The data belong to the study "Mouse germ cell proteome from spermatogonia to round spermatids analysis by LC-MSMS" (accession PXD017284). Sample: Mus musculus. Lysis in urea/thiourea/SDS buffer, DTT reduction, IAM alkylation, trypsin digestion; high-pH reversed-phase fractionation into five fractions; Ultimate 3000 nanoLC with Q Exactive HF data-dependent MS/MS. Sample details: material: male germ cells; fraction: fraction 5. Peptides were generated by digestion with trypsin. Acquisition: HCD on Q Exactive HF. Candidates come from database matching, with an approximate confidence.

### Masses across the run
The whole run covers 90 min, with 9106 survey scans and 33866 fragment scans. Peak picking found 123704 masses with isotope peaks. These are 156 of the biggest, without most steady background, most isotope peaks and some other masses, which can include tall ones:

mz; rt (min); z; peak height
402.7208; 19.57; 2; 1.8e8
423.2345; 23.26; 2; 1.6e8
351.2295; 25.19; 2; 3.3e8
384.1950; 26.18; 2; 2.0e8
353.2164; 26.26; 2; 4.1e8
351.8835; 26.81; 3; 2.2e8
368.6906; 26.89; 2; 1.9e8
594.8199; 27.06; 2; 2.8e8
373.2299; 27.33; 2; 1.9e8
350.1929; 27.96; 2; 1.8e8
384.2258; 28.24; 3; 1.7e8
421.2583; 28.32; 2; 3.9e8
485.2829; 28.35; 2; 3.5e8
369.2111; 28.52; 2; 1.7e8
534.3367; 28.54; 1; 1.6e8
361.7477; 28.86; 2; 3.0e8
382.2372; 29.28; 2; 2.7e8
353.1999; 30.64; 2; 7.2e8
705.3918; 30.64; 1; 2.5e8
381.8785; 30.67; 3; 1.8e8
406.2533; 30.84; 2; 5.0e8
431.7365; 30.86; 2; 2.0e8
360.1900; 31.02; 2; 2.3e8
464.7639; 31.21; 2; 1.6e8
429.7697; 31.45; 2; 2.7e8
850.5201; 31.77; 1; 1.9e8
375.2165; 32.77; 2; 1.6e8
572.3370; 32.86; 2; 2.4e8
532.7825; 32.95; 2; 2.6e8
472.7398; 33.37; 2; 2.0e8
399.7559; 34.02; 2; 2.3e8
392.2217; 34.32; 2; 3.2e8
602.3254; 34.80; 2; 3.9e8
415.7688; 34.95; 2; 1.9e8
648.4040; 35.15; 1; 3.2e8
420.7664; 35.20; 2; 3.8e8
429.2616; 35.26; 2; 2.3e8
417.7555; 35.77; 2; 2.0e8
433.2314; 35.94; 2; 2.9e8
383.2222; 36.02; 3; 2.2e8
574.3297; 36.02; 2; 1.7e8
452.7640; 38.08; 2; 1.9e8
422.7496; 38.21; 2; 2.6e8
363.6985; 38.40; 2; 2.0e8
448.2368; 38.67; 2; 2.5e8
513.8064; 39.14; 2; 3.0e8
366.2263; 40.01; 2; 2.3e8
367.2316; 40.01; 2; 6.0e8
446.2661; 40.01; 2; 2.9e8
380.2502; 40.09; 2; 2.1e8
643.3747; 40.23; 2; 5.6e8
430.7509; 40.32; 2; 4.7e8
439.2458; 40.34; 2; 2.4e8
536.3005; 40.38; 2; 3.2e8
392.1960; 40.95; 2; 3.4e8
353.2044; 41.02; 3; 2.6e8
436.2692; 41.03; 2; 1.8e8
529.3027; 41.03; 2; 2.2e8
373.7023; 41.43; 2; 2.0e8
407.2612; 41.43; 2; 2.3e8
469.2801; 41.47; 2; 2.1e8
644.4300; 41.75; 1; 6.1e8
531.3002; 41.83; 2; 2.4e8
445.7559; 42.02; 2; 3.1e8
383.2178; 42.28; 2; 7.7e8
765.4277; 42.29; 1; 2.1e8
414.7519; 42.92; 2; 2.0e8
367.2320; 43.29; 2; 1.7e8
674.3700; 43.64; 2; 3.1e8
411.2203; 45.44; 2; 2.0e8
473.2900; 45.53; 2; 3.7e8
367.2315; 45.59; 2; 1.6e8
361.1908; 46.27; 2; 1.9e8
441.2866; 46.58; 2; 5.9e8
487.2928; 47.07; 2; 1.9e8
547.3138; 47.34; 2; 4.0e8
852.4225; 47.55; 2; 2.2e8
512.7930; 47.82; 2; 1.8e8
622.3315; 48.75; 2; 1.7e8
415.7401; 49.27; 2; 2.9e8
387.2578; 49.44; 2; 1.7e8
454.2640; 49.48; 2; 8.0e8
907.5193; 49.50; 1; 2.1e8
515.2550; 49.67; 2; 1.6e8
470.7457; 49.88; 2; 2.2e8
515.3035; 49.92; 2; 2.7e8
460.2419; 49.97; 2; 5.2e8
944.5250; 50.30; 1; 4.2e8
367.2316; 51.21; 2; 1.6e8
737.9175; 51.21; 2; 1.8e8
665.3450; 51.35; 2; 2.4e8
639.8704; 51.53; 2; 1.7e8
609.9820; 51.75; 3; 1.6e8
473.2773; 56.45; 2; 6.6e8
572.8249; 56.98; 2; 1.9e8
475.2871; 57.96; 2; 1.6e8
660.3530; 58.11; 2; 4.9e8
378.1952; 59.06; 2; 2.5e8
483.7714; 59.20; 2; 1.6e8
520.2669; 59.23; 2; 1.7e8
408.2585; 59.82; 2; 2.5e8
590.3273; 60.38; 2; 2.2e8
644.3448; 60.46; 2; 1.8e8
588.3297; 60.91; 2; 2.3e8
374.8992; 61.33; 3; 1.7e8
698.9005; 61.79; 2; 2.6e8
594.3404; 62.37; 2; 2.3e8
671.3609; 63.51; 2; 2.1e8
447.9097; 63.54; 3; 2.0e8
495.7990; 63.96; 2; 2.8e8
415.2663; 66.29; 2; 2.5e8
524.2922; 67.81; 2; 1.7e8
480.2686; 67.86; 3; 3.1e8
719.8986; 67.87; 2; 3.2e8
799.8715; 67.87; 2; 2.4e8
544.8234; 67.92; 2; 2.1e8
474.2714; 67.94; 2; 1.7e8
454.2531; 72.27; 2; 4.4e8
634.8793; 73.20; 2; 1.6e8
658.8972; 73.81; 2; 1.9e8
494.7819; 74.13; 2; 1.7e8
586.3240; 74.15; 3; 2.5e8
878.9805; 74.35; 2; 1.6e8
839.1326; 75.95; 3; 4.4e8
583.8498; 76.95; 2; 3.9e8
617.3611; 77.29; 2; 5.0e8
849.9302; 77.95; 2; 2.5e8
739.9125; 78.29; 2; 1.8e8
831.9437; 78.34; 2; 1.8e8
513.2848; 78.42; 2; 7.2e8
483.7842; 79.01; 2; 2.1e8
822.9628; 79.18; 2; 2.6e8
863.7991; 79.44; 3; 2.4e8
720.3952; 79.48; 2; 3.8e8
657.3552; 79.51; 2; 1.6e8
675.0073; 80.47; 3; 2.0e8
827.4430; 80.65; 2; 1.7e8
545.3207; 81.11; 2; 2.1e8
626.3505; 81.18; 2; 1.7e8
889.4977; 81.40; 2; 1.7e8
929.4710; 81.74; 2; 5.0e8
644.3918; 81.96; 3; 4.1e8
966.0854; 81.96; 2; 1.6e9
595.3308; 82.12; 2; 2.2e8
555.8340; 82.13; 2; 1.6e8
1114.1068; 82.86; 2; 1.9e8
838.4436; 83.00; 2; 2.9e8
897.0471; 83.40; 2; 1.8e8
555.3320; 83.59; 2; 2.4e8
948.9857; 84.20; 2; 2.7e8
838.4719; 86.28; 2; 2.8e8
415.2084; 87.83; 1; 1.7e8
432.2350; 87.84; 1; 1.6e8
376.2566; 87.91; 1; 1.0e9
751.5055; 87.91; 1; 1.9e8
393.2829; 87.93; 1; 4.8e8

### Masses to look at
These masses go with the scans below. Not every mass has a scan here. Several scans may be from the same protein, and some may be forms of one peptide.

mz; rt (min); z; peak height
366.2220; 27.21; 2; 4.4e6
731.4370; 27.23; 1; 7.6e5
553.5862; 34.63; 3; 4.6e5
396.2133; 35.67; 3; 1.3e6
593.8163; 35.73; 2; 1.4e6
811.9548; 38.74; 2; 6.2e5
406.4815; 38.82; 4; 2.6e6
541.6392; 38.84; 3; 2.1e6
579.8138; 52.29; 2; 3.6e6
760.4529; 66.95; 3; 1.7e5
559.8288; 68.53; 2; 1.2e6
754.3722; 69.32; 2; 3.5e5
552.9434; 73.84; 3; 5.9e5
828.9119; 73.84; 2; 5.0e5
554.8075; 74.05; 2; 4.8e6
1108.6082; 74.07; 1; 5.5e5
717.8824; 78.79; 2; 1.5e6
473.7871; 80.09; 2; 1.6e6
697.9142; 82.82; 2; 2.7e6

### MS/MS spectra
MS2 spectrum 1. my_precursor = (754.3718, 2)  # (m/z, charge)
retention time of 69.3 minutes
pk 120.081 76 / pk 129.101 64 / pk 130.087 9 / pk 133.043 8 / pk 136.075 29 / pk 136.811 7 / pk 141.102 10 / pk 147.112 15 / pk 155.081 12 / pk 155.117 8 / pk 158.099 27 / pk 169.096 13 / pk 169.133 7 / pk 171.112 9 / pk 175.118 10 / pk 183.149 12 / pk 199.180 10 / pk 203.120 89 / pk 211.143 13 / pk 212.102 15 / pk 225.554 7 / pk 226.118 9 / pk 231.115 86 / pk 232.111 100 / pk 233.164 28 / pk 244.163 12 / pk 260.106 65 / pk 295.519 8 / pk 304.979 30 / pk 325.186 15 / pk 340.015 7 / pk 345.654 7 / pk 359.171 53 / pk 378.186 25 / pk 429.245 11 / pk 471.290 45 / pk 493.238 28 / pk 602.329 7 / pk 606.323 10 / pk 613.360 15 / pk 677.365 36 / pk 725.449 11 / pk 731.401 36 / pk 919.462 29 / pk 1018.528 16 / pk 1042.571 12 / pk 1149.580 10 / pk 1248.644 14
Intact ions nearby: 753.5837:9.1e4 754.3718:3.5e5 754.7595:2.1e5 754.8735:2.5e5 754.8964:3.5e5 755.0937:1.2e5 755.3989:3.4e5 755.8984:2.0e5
Putative peptide: C[Carbamidomethyl]VVMVGMPYPNIK
ID confidence: 0.99
Source protein: ATP-dependent DNA helicase DDX11 (Ddx11, Q6AXC6)
Fragment annotation: 147.11 -> y1, 471.29 -> y4, 731.40 -> y6, 919.46 -> y8, 1018.53 -> y9, 1149.58 -> y10, 1248.64 -> y11, 260.11 -> b2, 359.17 -> b3, 129.10 -> y1-H2O, 130.09 -> y1-NH3, 133.04 -> a1, 232.11 -> a2, 325.19 -> internal-PNI, 136.08 -> Y immonium

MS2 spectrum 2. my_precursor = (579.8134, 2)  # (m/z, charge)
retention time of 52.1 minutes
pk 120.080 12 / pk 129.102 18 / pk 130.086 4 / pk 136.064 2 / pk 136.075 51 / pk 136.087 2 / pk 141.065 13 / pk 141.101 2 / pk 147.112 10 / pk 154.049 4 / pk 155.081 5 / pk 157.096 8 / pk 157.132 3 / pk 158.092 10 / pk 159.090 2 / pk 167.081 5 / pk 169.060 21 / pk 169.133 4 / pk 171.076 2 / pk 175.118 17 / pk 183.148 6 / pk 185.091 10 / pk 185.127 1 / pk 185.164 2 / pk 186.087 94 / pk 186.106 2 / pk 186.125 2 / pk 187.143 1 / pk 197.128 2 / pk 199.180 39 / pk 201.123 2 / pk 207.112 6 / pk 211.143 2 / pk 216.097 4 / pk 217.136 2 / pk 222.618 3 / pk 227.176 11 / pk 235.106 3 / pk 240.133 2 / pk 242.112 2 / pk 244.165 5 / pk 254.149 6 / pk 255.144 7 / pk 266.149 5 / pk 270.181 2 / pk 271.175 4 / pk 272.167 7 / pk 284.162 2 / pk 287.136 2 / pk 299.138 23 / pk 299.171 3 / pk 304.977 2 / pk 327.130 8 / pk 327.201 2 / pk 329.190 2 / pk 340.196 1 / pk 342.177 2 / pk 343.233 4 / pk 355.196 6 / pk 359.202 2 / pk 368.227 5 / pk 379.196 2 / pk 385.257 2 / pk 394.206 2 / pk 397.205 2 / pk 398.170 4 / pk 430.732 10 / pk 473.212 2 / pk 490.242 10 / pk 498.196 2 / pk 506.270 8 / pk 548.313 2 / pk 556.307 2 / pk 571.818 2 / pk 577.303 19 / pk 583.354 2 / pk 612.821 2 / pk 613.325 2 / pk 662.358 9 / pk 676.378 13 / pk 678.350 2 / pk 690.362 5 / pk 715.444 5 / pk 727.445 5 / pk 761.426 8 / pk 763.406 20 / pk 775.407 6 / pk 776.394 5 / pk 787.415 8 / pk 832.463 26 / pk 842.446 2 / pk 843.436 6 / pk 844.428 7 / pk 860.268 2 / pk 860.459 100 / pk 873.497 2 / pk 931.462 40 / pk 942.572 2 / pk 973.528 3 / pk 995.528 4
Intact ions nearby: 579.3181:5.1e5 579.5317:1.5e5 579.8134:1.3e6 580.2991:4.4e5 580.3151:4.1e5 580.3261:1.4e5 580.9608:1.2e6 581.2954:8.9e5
Putative peptide: ANIPSVAFSPR
ID confidence: 0.99
Source protein: DDB1- and CUL4-associated factor 4 (Dcaf4, A0A1Y7VNZ0)
Fragment annotation: 175.12 -> y1, 272.17 -> y2, 359.20 -> y3, 506.27 -> y4, 577.30 -> y5, 676.38 -> y6, 763.41 -> y7, 860.46 -> y8, 430.73 -> y8 2+, 186.09 -> b2, 299.17 -> b3, 255.14 -> y2-NH3, 342.18 -> y3-NH3, 842.45 -> y8-H2O, 843.44 -> y8-NH3, 169.06 -> b2-NH3, 379.20 -> b4-NH3, 158.09 -> a2, 271.18 -> a3, 157.10 -> internal-PS-CO, 167.08 -> internal-PS-H2O, 183.15 -> internal-IP-CO, 185.09 -> internal-PS, 207.11 -> internal-FS-CO, 211.14 -> internal-IP, 235.11 -> internal-FS, 266.15 -> internal-PSV-H2O, 284.16 -> internal-PSV, 355.20 -> internal-PSVA, 120.08 -> F immonium
Probably mixed in: YYAVNYPLR (2+), giving 327.13 -> b2, 385.26 -> y3, 398.17 -> b3, 548.31 -> y4, 662.36 -> y5, 761.43 -> y6, 832.46 -> y7, 995.53 -> y8

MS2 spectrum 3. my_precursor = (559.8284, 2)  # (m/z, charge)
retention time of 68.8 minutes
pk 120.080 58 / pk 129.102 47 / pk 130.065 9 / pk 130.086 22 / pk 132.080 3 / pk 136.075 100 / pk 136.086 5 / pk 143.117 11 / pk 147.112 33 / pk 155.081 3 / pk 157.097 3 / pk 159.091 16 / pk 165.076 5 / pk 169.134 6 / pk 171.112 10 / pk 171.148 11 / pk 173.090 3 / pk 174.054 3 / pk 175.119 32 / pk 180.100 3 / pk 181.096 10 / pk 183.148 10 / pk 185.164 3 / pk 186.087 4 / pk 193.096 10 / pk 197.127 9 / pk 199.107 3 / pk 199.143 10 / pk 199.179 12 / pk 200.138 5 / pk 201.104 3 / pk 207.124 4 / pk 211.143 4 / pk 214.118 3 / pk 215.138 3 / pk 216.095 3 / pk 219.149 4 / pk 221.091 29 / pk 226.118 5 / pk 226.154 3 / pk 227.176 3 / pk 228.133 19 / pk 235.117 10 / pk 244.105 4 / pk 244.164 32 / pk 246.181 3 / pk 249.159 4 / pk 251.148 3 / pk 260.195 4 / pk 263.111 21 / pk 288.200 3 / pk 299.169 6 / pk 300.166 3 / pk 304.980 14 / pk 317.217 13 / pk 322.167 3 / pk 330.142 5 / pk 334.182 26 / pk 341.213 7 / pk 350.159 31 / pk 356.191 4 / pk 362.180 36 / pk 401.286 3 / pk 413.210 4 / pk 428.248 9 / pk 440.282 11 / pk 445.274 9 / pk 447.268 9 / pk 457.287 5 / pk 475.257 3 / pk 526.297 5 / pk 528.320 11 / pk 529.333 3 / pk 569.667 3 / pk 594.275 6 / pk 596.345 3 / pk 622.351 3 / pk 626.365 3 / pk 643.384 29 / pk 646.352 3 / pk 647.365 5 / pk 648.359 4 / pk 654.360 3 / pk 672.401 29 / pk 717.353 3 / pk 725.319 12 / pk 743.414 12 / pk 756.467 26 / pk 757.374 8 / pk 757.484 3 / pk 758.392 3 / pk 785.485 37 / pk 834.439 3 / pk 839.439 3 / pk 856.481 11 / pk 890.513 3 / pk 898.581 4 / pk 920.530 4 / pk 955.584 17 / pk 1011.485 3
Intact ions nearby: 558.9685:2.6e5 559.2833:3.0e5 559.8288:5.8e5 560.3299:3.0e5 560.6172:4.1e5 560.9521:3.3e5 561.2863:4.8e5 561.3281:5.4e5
Putative peptide: YGIINLQGLK
ID confidence: 0.99
Source protein: DDB1- and CUL4-associated factor 4 (Dcaf4, A0A1Y7VNZ0)
Fragment annotation: 147.11 -> y1, 260.20 -> y2, 317.22 -> y3, 445.27 -> y4, 672.40 -> y6, 785.49 -> y7, 955.58 -> y9, 221.09 -> b2, 129.10 -> y1-H2O, 130.09 -> y1-NH3, 428.25 -> y4-NH3, 193.10 -> a2, 299.17 -> internal-LQG, 356.19 -> internal-NLQ, 413.21 -> internal-NLQG, 136.08 -> Y immonium

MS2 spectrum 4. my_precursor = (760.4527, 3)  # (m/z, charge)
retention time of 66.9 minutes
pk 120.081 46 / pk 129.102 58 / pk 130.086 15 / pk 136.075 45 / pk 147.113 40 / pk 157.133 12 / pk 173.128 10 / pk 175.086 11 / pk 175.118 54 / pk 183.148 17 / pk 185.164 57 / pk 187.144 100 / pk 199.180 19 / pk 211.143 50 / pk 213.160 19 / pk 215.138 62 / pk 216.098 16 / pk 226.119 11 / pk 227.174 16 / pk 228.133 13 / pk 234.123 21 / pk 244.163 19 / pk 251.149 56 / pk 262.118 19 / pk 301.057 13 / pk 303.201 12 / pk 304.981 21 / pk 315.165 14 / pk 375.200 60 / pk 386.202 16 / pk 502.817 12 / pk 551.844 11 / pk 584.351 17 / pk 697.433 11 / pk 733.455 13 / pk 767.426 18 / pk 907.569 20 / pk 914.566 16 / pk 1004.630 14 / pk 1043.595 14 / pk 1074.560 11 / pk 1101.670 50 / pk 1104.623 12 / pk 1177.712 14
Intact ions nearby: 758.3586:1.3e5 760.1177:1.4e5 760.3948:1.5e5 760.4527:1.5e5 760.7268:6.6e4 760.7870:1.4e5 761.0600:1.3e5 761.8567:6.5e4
Putative peptide: ALEKEPVPSILPPPLIPPSKR via the M+1 peak
ID confidence: 0.90
Source protein: Epidermal growth factor receptor substrate 15-like 1 (Eps15l1, Q60902)
Fragment annotation: 175.12 -> y1, 584.35 -> y5, 697.43 -> y6, 907.57 -> y8, 1004.63 -> y9, 502.82 -> y9 2+, 1101.67 -> y10, 767.43 -> b7, 157.13 -> a2

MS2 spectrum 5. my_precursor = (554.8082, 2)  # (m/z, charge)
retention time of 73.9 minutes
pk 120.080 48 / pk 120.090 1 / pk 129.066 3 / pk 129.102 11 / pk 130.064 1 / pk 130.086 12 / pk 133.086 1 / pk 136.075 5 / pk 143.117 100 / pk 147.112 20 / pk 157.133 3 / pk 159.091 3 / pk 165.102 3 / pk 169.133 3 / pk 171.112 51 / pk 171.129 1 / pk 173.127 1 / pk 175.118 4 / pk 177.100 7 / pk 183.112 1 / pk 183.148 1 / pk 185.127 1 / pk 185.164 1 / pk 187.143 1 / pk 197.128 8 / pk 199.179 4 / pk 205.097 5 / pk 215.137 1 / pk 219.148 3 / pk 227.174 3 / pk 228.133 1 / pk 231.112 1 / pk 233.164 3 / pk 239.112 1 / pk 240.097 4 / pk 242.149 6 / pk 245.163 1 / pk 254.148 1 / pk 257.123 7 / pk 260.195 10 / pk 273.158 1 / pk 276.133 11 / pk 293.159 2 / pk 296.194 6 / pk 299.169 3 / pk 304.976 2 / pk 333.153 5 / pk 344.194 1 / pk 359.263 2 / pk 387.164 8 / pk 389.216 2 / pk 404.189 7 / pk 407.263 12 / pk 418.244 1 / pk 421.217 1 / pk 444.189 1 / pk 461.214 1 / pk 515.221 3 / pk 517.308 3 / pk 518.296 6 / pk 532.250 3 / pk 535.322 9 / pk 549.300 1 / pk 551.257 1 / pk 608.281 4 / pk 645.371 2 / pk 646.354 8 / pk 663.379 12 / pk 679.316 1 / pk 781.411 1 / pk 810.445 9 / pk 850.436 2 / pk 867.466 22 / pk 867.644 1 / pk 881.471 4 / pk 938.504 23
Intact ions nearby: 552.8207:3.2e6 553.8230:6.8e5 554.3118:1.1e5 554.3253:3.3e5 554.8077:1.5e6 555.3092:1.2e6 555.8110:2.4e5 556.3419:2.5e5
Putative peptide: GLAGFQQFLK
ID confidence: 0.99
Source protein: ATP-dependent DNA helicase DDX11 (Ddx11, Q6AXC6)
Fragment annotation: 147.11 -> y1, 260.20 -> y2, 407.26 -> y3, 535.32 -> y4, 663.38 -> y5, 810.45 -> y6, 867.47 -> y7, 938.50 -> y8, 171.11 -> b2, 242.15 -> b3, 299.17 -> b4, 129.10 -> y1-H2O, 130.09 -> y1-NH3, 517.31 -> y4-H2O, 518.30 -> y4-NH3, 646.35 -> y5-NH3, 850.44 -> y7-NH3, 143.12 -> a2, 129.07 -> internal-AG, 157.13 -> internal-LA-CO, 177.10 -> internal-GF-CO, 185.13 -> internal-LA, 205.10 -> internal-GF, 257.12 -> internal-QQ, 276.13 -> internal-FQ, 333.15 -> internal-GFQ, 389.22 -> internal-QFL, 404.19 -> internal-FQQ, 461.21 -> internal-GFQQ, 551.26 -> internal-FQQF, 120.08 -> F immonium

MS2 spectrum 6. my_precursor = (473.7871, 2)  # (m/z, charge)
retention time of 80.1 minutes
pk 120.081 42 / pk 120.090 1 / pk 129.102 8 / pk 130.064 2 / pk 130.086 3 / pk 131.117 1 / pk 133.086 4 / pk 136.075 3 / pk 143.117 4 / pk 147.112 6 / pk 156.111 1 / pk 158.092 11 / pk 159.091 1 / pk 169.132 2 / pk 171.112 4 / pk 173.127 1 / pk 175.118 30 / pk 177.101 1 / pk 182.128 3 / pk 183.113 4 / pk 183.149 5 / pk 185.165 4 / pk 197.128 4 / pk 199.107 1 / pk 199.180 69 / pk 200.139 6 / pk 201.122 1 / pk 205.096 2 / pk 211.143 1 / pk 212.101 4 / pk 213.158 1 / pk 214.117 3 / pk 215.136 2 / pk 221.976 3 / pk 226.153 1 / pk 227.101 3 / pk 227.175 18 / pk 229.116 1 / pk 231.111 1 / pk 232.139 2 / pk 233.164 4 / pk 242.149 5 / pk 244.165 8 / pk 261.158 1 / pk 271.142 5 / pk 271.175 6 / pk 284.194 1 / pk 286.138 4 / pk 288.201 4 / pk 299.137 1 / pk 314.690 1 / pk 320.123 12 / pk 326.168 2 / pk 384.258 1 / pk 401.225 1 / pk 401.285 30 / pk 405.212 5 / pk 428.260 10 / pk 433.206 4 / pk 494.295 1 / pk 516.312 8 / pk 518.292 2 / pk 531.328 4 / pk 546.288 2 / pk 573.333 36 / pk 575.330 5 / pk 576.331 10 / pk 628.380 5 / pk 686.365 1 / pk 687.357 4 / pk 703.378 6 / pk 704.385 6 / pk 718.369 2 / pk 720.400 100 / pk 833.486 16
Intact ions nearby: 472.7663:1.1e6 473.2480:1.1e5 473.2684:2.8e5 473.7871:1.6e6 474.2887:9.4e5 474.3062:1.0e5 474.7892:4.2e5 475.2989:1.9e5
Putative peptide: LLFGDLLR
ID confidence: 0.99
Source protein: Cytoplasmic dynein 2 heavy chain 1 (Dync2h1, Q45VK7)
Fragment annotation: 175.12 -> y1, 288.20 -> y2, 401.29 -> y3, 516.31 -> y4, 573.33 -> y5, 720.40 -> y6, 833.49 -> y7, 227.18 -> b2, 546.29 -> b5, 158.09 -> y1-NH3, 271.18 -> y2-NH3, 384.26 -> y3-NH3, 703.38 -> y6-NH3, 199.18 -> a2, 518.29 -> a5, 177.10 -> internal-FG-CO, 201.12 -> internal-DL-CO, 205.10 -> internal-FG, 229.12 -> internal-DL, 233.16 -> internal-LF-CO, 261.16 -> internal-LF, 286.14 -> internal-GDL, 320.12 -> internal-FGD, 433.21 -> internal-LFGD, 120.08 -> F immonium

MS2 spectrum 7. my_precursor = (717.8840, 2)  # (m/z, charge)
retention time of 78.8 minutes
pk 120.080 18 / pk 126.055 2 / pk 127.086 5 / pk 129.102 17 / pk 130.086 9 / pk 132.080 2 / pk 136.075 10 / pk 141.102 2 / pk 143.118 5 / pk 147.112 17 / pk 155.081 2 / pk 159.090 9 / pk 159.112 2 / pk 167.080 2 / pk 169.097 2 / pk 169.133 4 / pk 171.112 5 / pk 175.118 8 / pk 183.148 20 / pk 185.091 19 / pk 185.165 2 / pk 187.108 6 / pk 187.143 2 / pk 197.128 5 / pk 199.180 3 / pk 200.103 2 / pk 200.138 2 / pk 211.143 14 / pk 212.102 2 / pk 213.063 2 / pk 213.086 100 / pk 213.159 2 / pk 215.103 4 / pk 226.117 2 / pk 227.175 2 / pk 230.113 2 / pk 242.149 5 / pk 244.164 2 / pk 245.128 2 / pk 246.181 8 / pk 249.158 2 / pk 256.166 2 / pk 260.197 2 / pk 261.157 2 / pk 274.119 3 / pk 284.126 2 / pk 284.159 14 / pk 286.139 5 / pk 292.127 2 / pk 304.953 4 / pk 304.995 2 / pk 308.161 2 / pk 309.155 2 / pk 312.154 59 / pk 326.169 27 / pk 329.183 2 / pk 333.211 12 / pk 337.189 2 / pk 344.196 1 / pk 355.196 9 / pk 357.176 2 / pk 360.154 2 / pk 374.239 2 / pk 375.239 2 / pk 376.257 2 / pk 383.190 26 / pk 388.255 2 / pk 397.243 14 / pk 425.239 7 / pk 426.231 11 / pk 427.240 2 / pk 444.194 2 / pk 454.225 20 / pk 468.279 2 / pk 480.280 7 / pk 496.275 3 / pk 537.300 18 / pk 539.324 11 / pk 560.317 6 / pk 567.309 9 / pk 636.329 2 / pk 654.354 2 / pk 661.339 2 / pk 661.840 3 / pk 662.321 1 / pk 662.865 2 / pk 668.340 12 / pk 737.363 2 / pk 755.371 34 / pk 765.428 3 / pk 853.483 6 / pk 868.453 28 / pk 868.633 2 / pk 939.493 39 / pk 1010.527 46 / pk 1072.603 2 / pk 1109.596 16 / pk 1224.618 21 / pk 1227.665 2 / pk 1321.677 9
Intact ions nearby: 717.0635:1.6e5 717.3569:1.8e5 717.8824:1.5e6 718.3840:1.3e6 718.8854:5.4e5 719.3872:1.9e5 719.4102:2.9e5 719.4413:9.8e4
Putative peptide: IPDVAALSMGFSVK
ID confidence: 0.99
Source protein: Renin receptor (Atp6ap2, Q9CYN9)
Fragment annotation: 147.11 -> y1, 246.18 -> y2, 333.21 -> y3, 480.28 -> y4, 537.30 -> y5, 668.34 -> y6, 755.37 -> y7, 868.45 -> y8, 939.49 -> y9, 1010.53 -> y10, 1109.60 -> y11, 1224.62 -> y12, 1321.68 -> y13, 661.34 -> y13 2+, 211.14 -> b2, 326.17 -> b3, 425.24 -> b4, 496.28 -> b5, 567.31 -> b6, 129.10 -> y1-H2O, 130.09 -> y1-NH3, 737.36 -> y7-H2O, 308.16 -> b3-H2O, 183.15 -> a2, 397.24 -> a4, 468.28 -> a5, 143.12 -> internal-VA-CO, 159.11 -> internal-SV-CO, 169.10 -> internal-SV-H2O, 171.11 -> internal-VA, 185.09 -> internal-PD-CO, 187.11 -> internal-SV, 213.09 -> internal-PD, 215.10 -> internal-DV, 242.15 -> internal-VAA, 256.17 -> internal-AAL, 274.12 -> internal-GFS-H2O, 286.14 -> internal-DVA, 292.13 -> internal-GFS, 312.15 -> internal-PDV, 357.18 -> internal-DVAA, 383.19 -> internal-PDVA, 454.23 -> internal-PDVAA, 120.08 -> F immonium, 661.84 -> y13 2+ 13C

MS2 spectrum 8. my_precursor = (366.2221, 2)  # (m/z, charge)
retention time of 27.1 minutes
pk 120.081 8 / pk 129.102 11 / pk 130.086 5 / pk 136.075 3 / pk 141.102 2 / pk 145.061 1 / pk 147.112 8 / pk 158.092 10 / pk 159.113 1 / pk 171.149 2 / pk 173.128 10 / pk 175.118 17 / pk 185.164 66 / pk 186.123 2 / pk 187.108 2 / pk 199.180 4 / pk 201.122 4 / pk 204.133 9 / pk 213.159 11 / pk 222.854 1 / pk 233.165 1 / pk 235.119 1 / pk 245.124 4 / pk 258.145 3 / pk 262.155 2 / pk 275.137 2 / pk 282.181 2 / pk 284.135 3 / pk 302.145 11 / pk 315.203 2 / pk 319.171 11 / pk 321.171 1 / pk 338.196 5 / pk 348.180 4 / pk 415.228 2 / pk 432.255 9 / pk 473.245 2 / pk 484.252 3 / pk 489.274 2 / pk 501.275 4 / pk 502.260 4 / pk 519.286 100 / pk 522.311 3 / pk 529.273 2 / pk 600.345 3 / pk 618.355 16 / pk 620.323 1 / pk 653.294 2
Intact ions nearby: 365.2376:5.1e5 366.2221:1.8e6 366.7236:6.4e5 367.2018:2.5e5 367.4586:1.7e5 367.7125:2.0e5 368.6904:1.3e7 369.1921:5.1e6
Putative peptide: LVSLGSR
ID confidence: 0.99
Source protein: ATP-dependent DNA helicase DDX11 (Ddx11, Q6AXC6)
Fragment annotation: 175.12 -> y1, 319.17 -> y3, 432.26 -> y4, 519.29 -> y5, 618.36 -> y6, 213.16 -> b2, 158.09 -> y1-NH3, 245.12 -> y2-NH3, 302.15 -> y3-NH3, 415.23 -> y4-NH3, 501.28 -> y5-H2O, 502.26 -> y5-NH3, 600.35 -> y6-H2O, 282.18 -> b3-H2O, 185.16 -> a2, 145.06 -> internal-GS, 159.11 -> internal-VS-CO, 173.13 -> internal-SL-CO, 187.11 -> internal-VS, 201.12 -> internal-SL, 258.15 -> internal-SLG

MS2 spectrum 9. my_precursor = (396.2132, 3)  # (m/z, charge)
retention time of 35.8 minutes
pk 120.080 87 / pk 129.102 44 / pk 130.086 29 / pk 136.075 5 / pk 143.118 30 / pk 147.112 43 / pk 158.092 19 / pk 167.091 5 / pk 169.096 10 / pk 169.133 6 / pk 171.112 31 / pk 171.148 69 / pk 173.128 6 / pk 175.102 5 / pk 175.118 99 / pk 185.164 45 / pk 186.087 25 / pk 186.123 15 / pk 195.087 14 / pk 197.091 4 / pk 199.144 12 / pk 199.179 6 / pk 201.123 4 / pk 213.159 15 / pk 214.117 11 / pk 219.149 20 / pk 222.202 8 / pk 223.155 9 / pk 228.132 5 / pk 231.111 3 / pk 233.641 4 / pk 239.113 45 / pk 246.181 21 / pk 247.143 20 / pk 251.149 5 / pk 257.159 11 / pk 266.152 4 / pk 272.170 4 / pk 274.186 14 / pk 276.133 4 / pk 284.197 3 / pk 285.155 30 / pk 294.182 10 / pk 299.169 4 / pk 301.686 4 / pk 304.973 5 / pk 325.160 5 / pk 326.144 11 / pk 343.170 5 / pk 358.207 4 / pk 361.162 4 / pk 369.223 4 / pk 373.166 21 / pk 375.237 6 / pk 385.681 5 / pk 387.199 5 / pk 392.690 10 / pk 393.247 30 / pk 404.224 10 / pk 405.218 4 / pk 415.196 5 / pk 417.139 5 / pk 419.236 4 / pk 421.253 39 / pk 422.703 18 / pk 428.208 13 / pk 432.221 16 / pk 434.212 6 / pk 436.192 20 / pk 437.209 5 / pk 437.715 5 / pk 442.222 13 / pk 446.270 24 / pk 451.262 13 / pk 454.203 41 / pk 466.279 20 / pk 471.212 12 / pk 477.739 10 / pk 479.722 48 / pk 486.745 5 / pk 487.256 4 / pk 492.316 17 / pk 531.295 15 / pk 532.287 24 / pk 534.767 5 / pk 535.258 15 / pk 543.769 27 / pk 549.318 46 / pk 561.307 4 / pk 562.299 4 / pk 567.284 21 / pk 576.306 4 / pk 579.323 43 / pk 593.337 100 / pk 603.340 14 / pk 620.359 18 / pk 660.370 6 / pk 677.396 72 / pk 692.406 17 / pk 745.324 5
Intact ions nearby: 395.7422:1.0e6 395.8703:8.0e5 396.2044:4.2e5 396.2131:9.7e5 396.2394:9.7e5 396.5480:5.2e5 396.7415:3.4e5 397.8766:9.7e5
Putative peptide: THSQLAQFVR
ID confidence: 0.99
Source protein: ATP-dependent DNA helicase DDX11 (Ddx11, Q6AXC6)
Fragment annotation: 175.12 -> y1, 274.19 -> y2, 421.25 -> y3, 239.11 -> b2, 326.14 -> b3, 454.20 -> b4, 567.28 -> b5, 158.09 -> y1-NH3, 257.16 -> y2-NH3, 404.22 -> y3-NH3, 532.29 -> y4-NH3, 436.19 -> b4-H2O, 120.08 -> F immonium

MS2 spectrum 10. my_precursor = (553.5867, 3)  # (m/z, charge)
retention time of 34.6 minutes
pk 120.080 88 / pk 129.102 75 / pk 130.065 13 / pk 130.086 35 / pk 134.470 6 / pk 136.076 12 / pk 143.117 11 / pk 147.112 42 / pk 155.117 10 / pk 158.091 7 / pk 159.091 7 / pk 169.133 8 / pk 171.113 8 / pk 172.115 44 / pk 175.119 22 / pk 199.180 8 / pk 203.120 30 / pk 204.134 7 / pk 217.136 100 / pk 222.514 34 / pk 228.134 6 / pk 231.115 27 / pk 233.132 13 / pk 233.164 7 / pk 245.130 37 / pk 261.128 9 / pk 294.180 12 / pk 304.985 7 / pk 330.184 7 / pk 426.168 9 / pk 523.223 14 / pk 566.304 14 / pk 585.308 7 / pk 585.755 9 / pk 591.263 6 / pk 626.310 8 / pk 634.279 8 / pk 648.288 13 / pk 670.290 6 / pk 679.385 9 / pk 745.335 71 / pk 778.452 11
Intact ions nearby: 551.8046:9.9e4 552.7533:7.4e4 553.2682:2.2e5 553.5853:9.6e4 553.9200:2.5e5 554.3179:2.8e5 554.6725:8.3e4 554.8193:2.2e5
Putative peptide: MIFPSGSGHPGAAGGC[Carbamidomethyl]R
ID confidence: 0.90
Source protein: RNA binding motif, single stranded interacting protein 1 (Rbms1, E9PZ21)
Fragment annotation: 175.12 -> y1, 591.26 -> y6, 648.29 -> y7, 745.34 -> y8, 585.76 -> y13 2+, 634.28 -> y14 2+, 245.13 -> b2, 158.09 -> y1-NH3, 217.14 -> a2, 523.22 -> internal-PSGSGH, 120.08 -> F immonium
Probably mixed in: VMVVLGPHAGK (2+), giving 147.11 -> y1, 204.13 -> y2, 231.12 -> b2, 330.18 -> b3, 566.30 -> y6, 679.39 -> y7, 778.45 -> y8

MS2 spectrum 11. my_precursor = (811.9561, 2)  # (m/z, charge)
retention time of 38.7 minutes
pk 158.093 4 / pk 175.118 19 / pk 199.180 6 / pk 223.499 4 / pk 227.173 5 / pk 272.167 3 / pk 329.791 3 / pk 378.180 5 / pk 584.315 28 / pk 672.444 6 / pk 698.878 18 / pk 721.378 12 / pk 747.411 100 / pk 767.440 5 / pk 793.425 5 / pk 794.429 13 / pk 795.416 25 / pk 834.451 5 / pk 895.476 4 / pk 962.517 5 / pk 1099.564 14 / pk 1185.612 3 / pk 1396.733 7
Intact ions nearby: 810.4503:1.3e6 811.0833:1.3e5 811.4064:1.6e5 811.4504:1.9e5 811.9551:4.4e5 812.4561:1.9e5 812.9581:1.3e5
Putative peptide: ILPSIHQLHPTNPR
ID confidence: 0.99
Source protein: HAUS augmin-like complex subunit 5 (Haus5, Q9D786)
Fragment annotation: 175.12 -> y1, 272.17 -> y2, 584.32 -> y5, 721.38 -> y6, 834.45 -> y7, 962.52 -> y8, 1099.56 -> y9, 1396.73 -> y12, 698.88 -> y12 2+, 227.17 -> b2, 158.09 -> y1-NH3, 199.18 -> a2

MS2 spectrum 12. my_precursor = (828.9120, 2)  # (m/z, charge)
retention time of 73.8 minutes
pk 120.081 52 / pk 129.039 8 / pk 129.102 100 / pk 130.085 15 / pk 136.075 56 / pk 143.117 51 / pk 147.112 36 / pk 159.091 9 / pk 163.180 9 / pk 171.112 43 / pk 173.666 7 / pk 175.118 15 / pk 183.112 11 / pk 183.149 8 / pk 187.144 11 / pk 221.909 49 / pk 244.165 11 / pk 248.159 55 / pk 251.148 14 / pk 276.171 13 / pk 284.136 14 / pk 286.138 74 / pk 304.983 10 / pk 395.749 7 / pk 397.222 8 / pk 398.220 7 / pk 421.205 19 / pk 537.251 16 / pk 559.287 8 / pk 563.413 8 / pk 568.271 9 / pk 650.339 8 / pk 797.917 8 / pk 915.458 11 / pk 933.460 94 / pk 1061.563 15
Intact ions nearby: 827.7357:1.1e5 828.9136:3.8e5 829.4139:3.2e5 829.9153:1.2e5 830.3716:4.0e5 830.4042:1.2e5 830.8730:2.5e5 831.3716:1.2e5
Putative peptide: GLDYFKPWLSSDTK
ID confidence: 0.99
Source protein: Cytoplasmic dynein 2 heavy chain 1 (Dync2h1, Q45VK7)
Fragment annotation: 147.11 -> y1, 248.16 -> y2, 537.25 -> y5, 650.34 -> y6, 933.46 -> y8, 1061.56 -> y9, 171.11 -> b2, 286.14 -> b3, 129.10 -> y1-H2O, 130.09 -> y1-NH3, 915.46 -> y8-H2O, 143.12 -> a2, 276.17 -> internal-FK, 284.14 -> internal-PW, 397.22 -> internal-PWL, 120.08 -> F immonium, 136.08 -> Y immonium, 159.09 -> W immonium

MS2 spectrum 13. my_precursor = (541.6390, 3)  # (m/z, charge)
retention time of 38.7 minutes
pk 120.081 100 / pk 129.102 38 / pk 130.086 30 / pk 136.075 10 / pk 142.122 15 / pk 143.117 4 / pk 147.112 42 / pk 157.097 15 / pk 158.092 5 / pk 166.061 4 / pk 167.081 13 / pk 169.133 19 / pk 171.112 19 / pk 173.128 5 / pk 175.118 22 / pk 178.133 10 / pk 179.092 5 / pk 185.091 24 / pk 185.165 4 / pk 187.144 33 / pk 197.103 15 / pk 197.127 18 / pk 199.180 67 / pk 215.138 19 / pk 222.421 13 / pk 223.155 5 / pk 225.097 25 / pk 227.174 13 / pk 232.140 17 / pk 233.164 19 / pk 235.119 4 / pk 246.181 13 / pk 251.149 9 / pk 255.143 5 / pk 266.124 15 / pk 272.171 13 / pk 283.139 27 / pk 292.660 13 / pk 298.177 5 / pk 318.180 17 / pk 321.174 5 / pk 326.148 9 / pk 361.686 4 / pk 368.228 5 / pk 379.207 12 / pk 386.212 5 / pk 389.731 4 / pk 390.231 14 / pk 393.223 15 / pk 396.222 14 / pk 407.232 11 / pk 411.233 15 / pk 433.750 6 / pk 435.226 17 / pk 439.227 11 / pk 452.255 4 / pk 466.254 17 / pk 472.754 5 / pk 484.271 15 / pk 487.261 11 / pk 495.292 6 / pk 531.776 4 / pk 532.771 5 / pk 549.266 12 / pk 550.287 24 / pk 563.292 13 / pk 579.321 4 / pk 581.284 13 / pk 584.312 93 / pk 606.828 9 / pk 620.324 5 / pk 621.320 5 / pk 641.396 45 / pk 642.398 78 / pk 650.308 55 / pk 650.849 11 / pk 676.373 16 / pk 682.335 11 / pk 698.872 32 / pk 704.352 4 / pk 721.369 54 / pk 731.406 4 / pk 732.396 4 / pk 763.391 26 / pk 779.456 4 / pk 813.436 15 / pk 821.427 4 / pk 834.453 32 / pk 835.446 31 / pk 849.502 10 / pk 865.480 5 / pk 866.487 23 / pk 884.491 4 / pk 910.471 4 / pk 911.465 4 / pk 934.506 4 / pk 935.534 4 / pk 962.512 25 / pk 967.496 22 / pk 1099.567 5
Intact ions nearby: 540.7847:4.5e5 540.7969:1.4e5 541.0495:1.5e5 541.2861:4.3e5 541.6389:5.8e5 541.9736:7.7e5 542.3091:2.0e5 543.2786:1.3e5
Same neutral mass as scan 11, at another charge and at about the same time. Recurring here: that scan's y1, y2, y5, y6, y7, y8, y9 and y12 2+.
Putative peptide: ILPSIHQLHPTNPR
ID confidence: 0.99
Source protein: HAUS augmin-like complex subunit 5 (Haus5, Q9D786)
Fragment annotation: 175.12 -> y1, 272.17 -> y2, 386.21 -> y3, 487.26 -> y4, 584.31 -> y5, 292.66 -> y5 2+, 721.37 -> y6, 834.45 -> y7, 962.51 -> y8, 1099.57 -> y9, 550.29 -> y9 2+, 606.83 -> y10 2+, 698.87 -> y12 2+, 466.25 -> y12 3+, 227.17 -> b2, 676.37 -> b12 2+, 158.09 -> y1-NH3, 255.14 -> y2-NH3, 472.75 -> y8-H2O 2+, 199.18 -> a2, 379.21 -> internal-IHQ, 563.29 -> internal-PSIHQ
Probably mixed in: LGFITNNSSK (2+), giving 147.11 -> y1, 171.11 -> b2, 318.18 -> b3, 321.17 -> y3, 650.31 -> y6, 763.39 -> y7

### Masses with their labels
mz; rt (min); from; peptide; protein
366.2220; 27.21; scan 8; LVSLGSR; Ddx11
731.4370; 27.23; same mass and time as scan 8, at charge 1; LVSLGSR; Ddx11
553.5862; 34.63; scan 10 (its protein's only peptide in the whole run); MIFPSGSGHPGAAGGC[Carbamidomethyl]R; Rbms1 (rests on one peptide)
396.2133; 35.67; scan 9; THSQLAQFVR; Ddx11
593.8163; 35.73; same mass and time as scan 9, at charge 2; THSQLAQFVR; Ddx11
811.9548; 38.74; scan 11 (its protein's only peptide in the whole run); ILPSIHQLHPTNPR; Haus5 (rests on one peptide)
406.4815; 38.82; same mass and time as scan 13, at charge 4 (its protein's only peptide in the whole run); ILPSIHQLHPTNPR; Haus5 (rests on one peptide)
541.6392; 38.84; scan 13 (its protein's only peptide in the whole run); ILPSIHQLHPTNPR; Haus5 (rests on one peptide)
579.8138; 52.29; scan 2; ANIPSVAFSPR; Dcaf4
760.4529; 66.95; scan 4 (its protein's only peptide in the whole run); ALEKEPVPSILPPPLIPPSKR via the M+1 peak; Eps15l1 (rests on one peptide)
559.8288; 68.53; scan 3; YGIINLQGLK; Dcaf4
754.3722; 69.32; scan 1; C[Carbamidomethyl]VVMVGMPYPNIK; Ddx11
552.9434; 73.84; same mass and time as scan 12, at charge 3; GLDYFKPWLSSDTK; Dync2h1
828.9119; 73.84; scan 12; GLDYFKPWLSSDTK; Dync2h1
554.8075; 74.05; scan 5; GLAGFQQFLK; Ddx11
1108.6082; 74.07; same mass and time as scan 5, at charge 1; GLAGFQQFLK; Ddx11
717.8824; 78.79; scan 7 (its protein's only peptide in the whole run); IPDVAALSMGFSVK; Atp6ap2 (rests on one peptide)
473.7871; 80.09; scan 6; LLFGDLLR; Dync2h1
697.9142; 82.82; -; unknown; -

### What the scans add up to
- Scans 1, 5, 8 and 9: 4 peptides of ATP-dependent DNA helicase DDX11 (Ddx11, Q6AXC6). These scans cover residues 233-242, 255-261, 527-536 and 790-802 of its 906 residues.
- Scans 2 and 3: 2 peptides of DDB1- and CUL4-associated factor 4 (Dcaf4, A0A1Y7VNZ0). These scans cover residues 212-221 and 475-485 of its 532 residues.
- Scans 6 and 12: 2 peptides of Cytoplasmic dynein 2 heavy chain 1 (Dync2h1, Q45VK7). These scans cover residues 1228-1235 and 2271-2284 of its 4306 residues.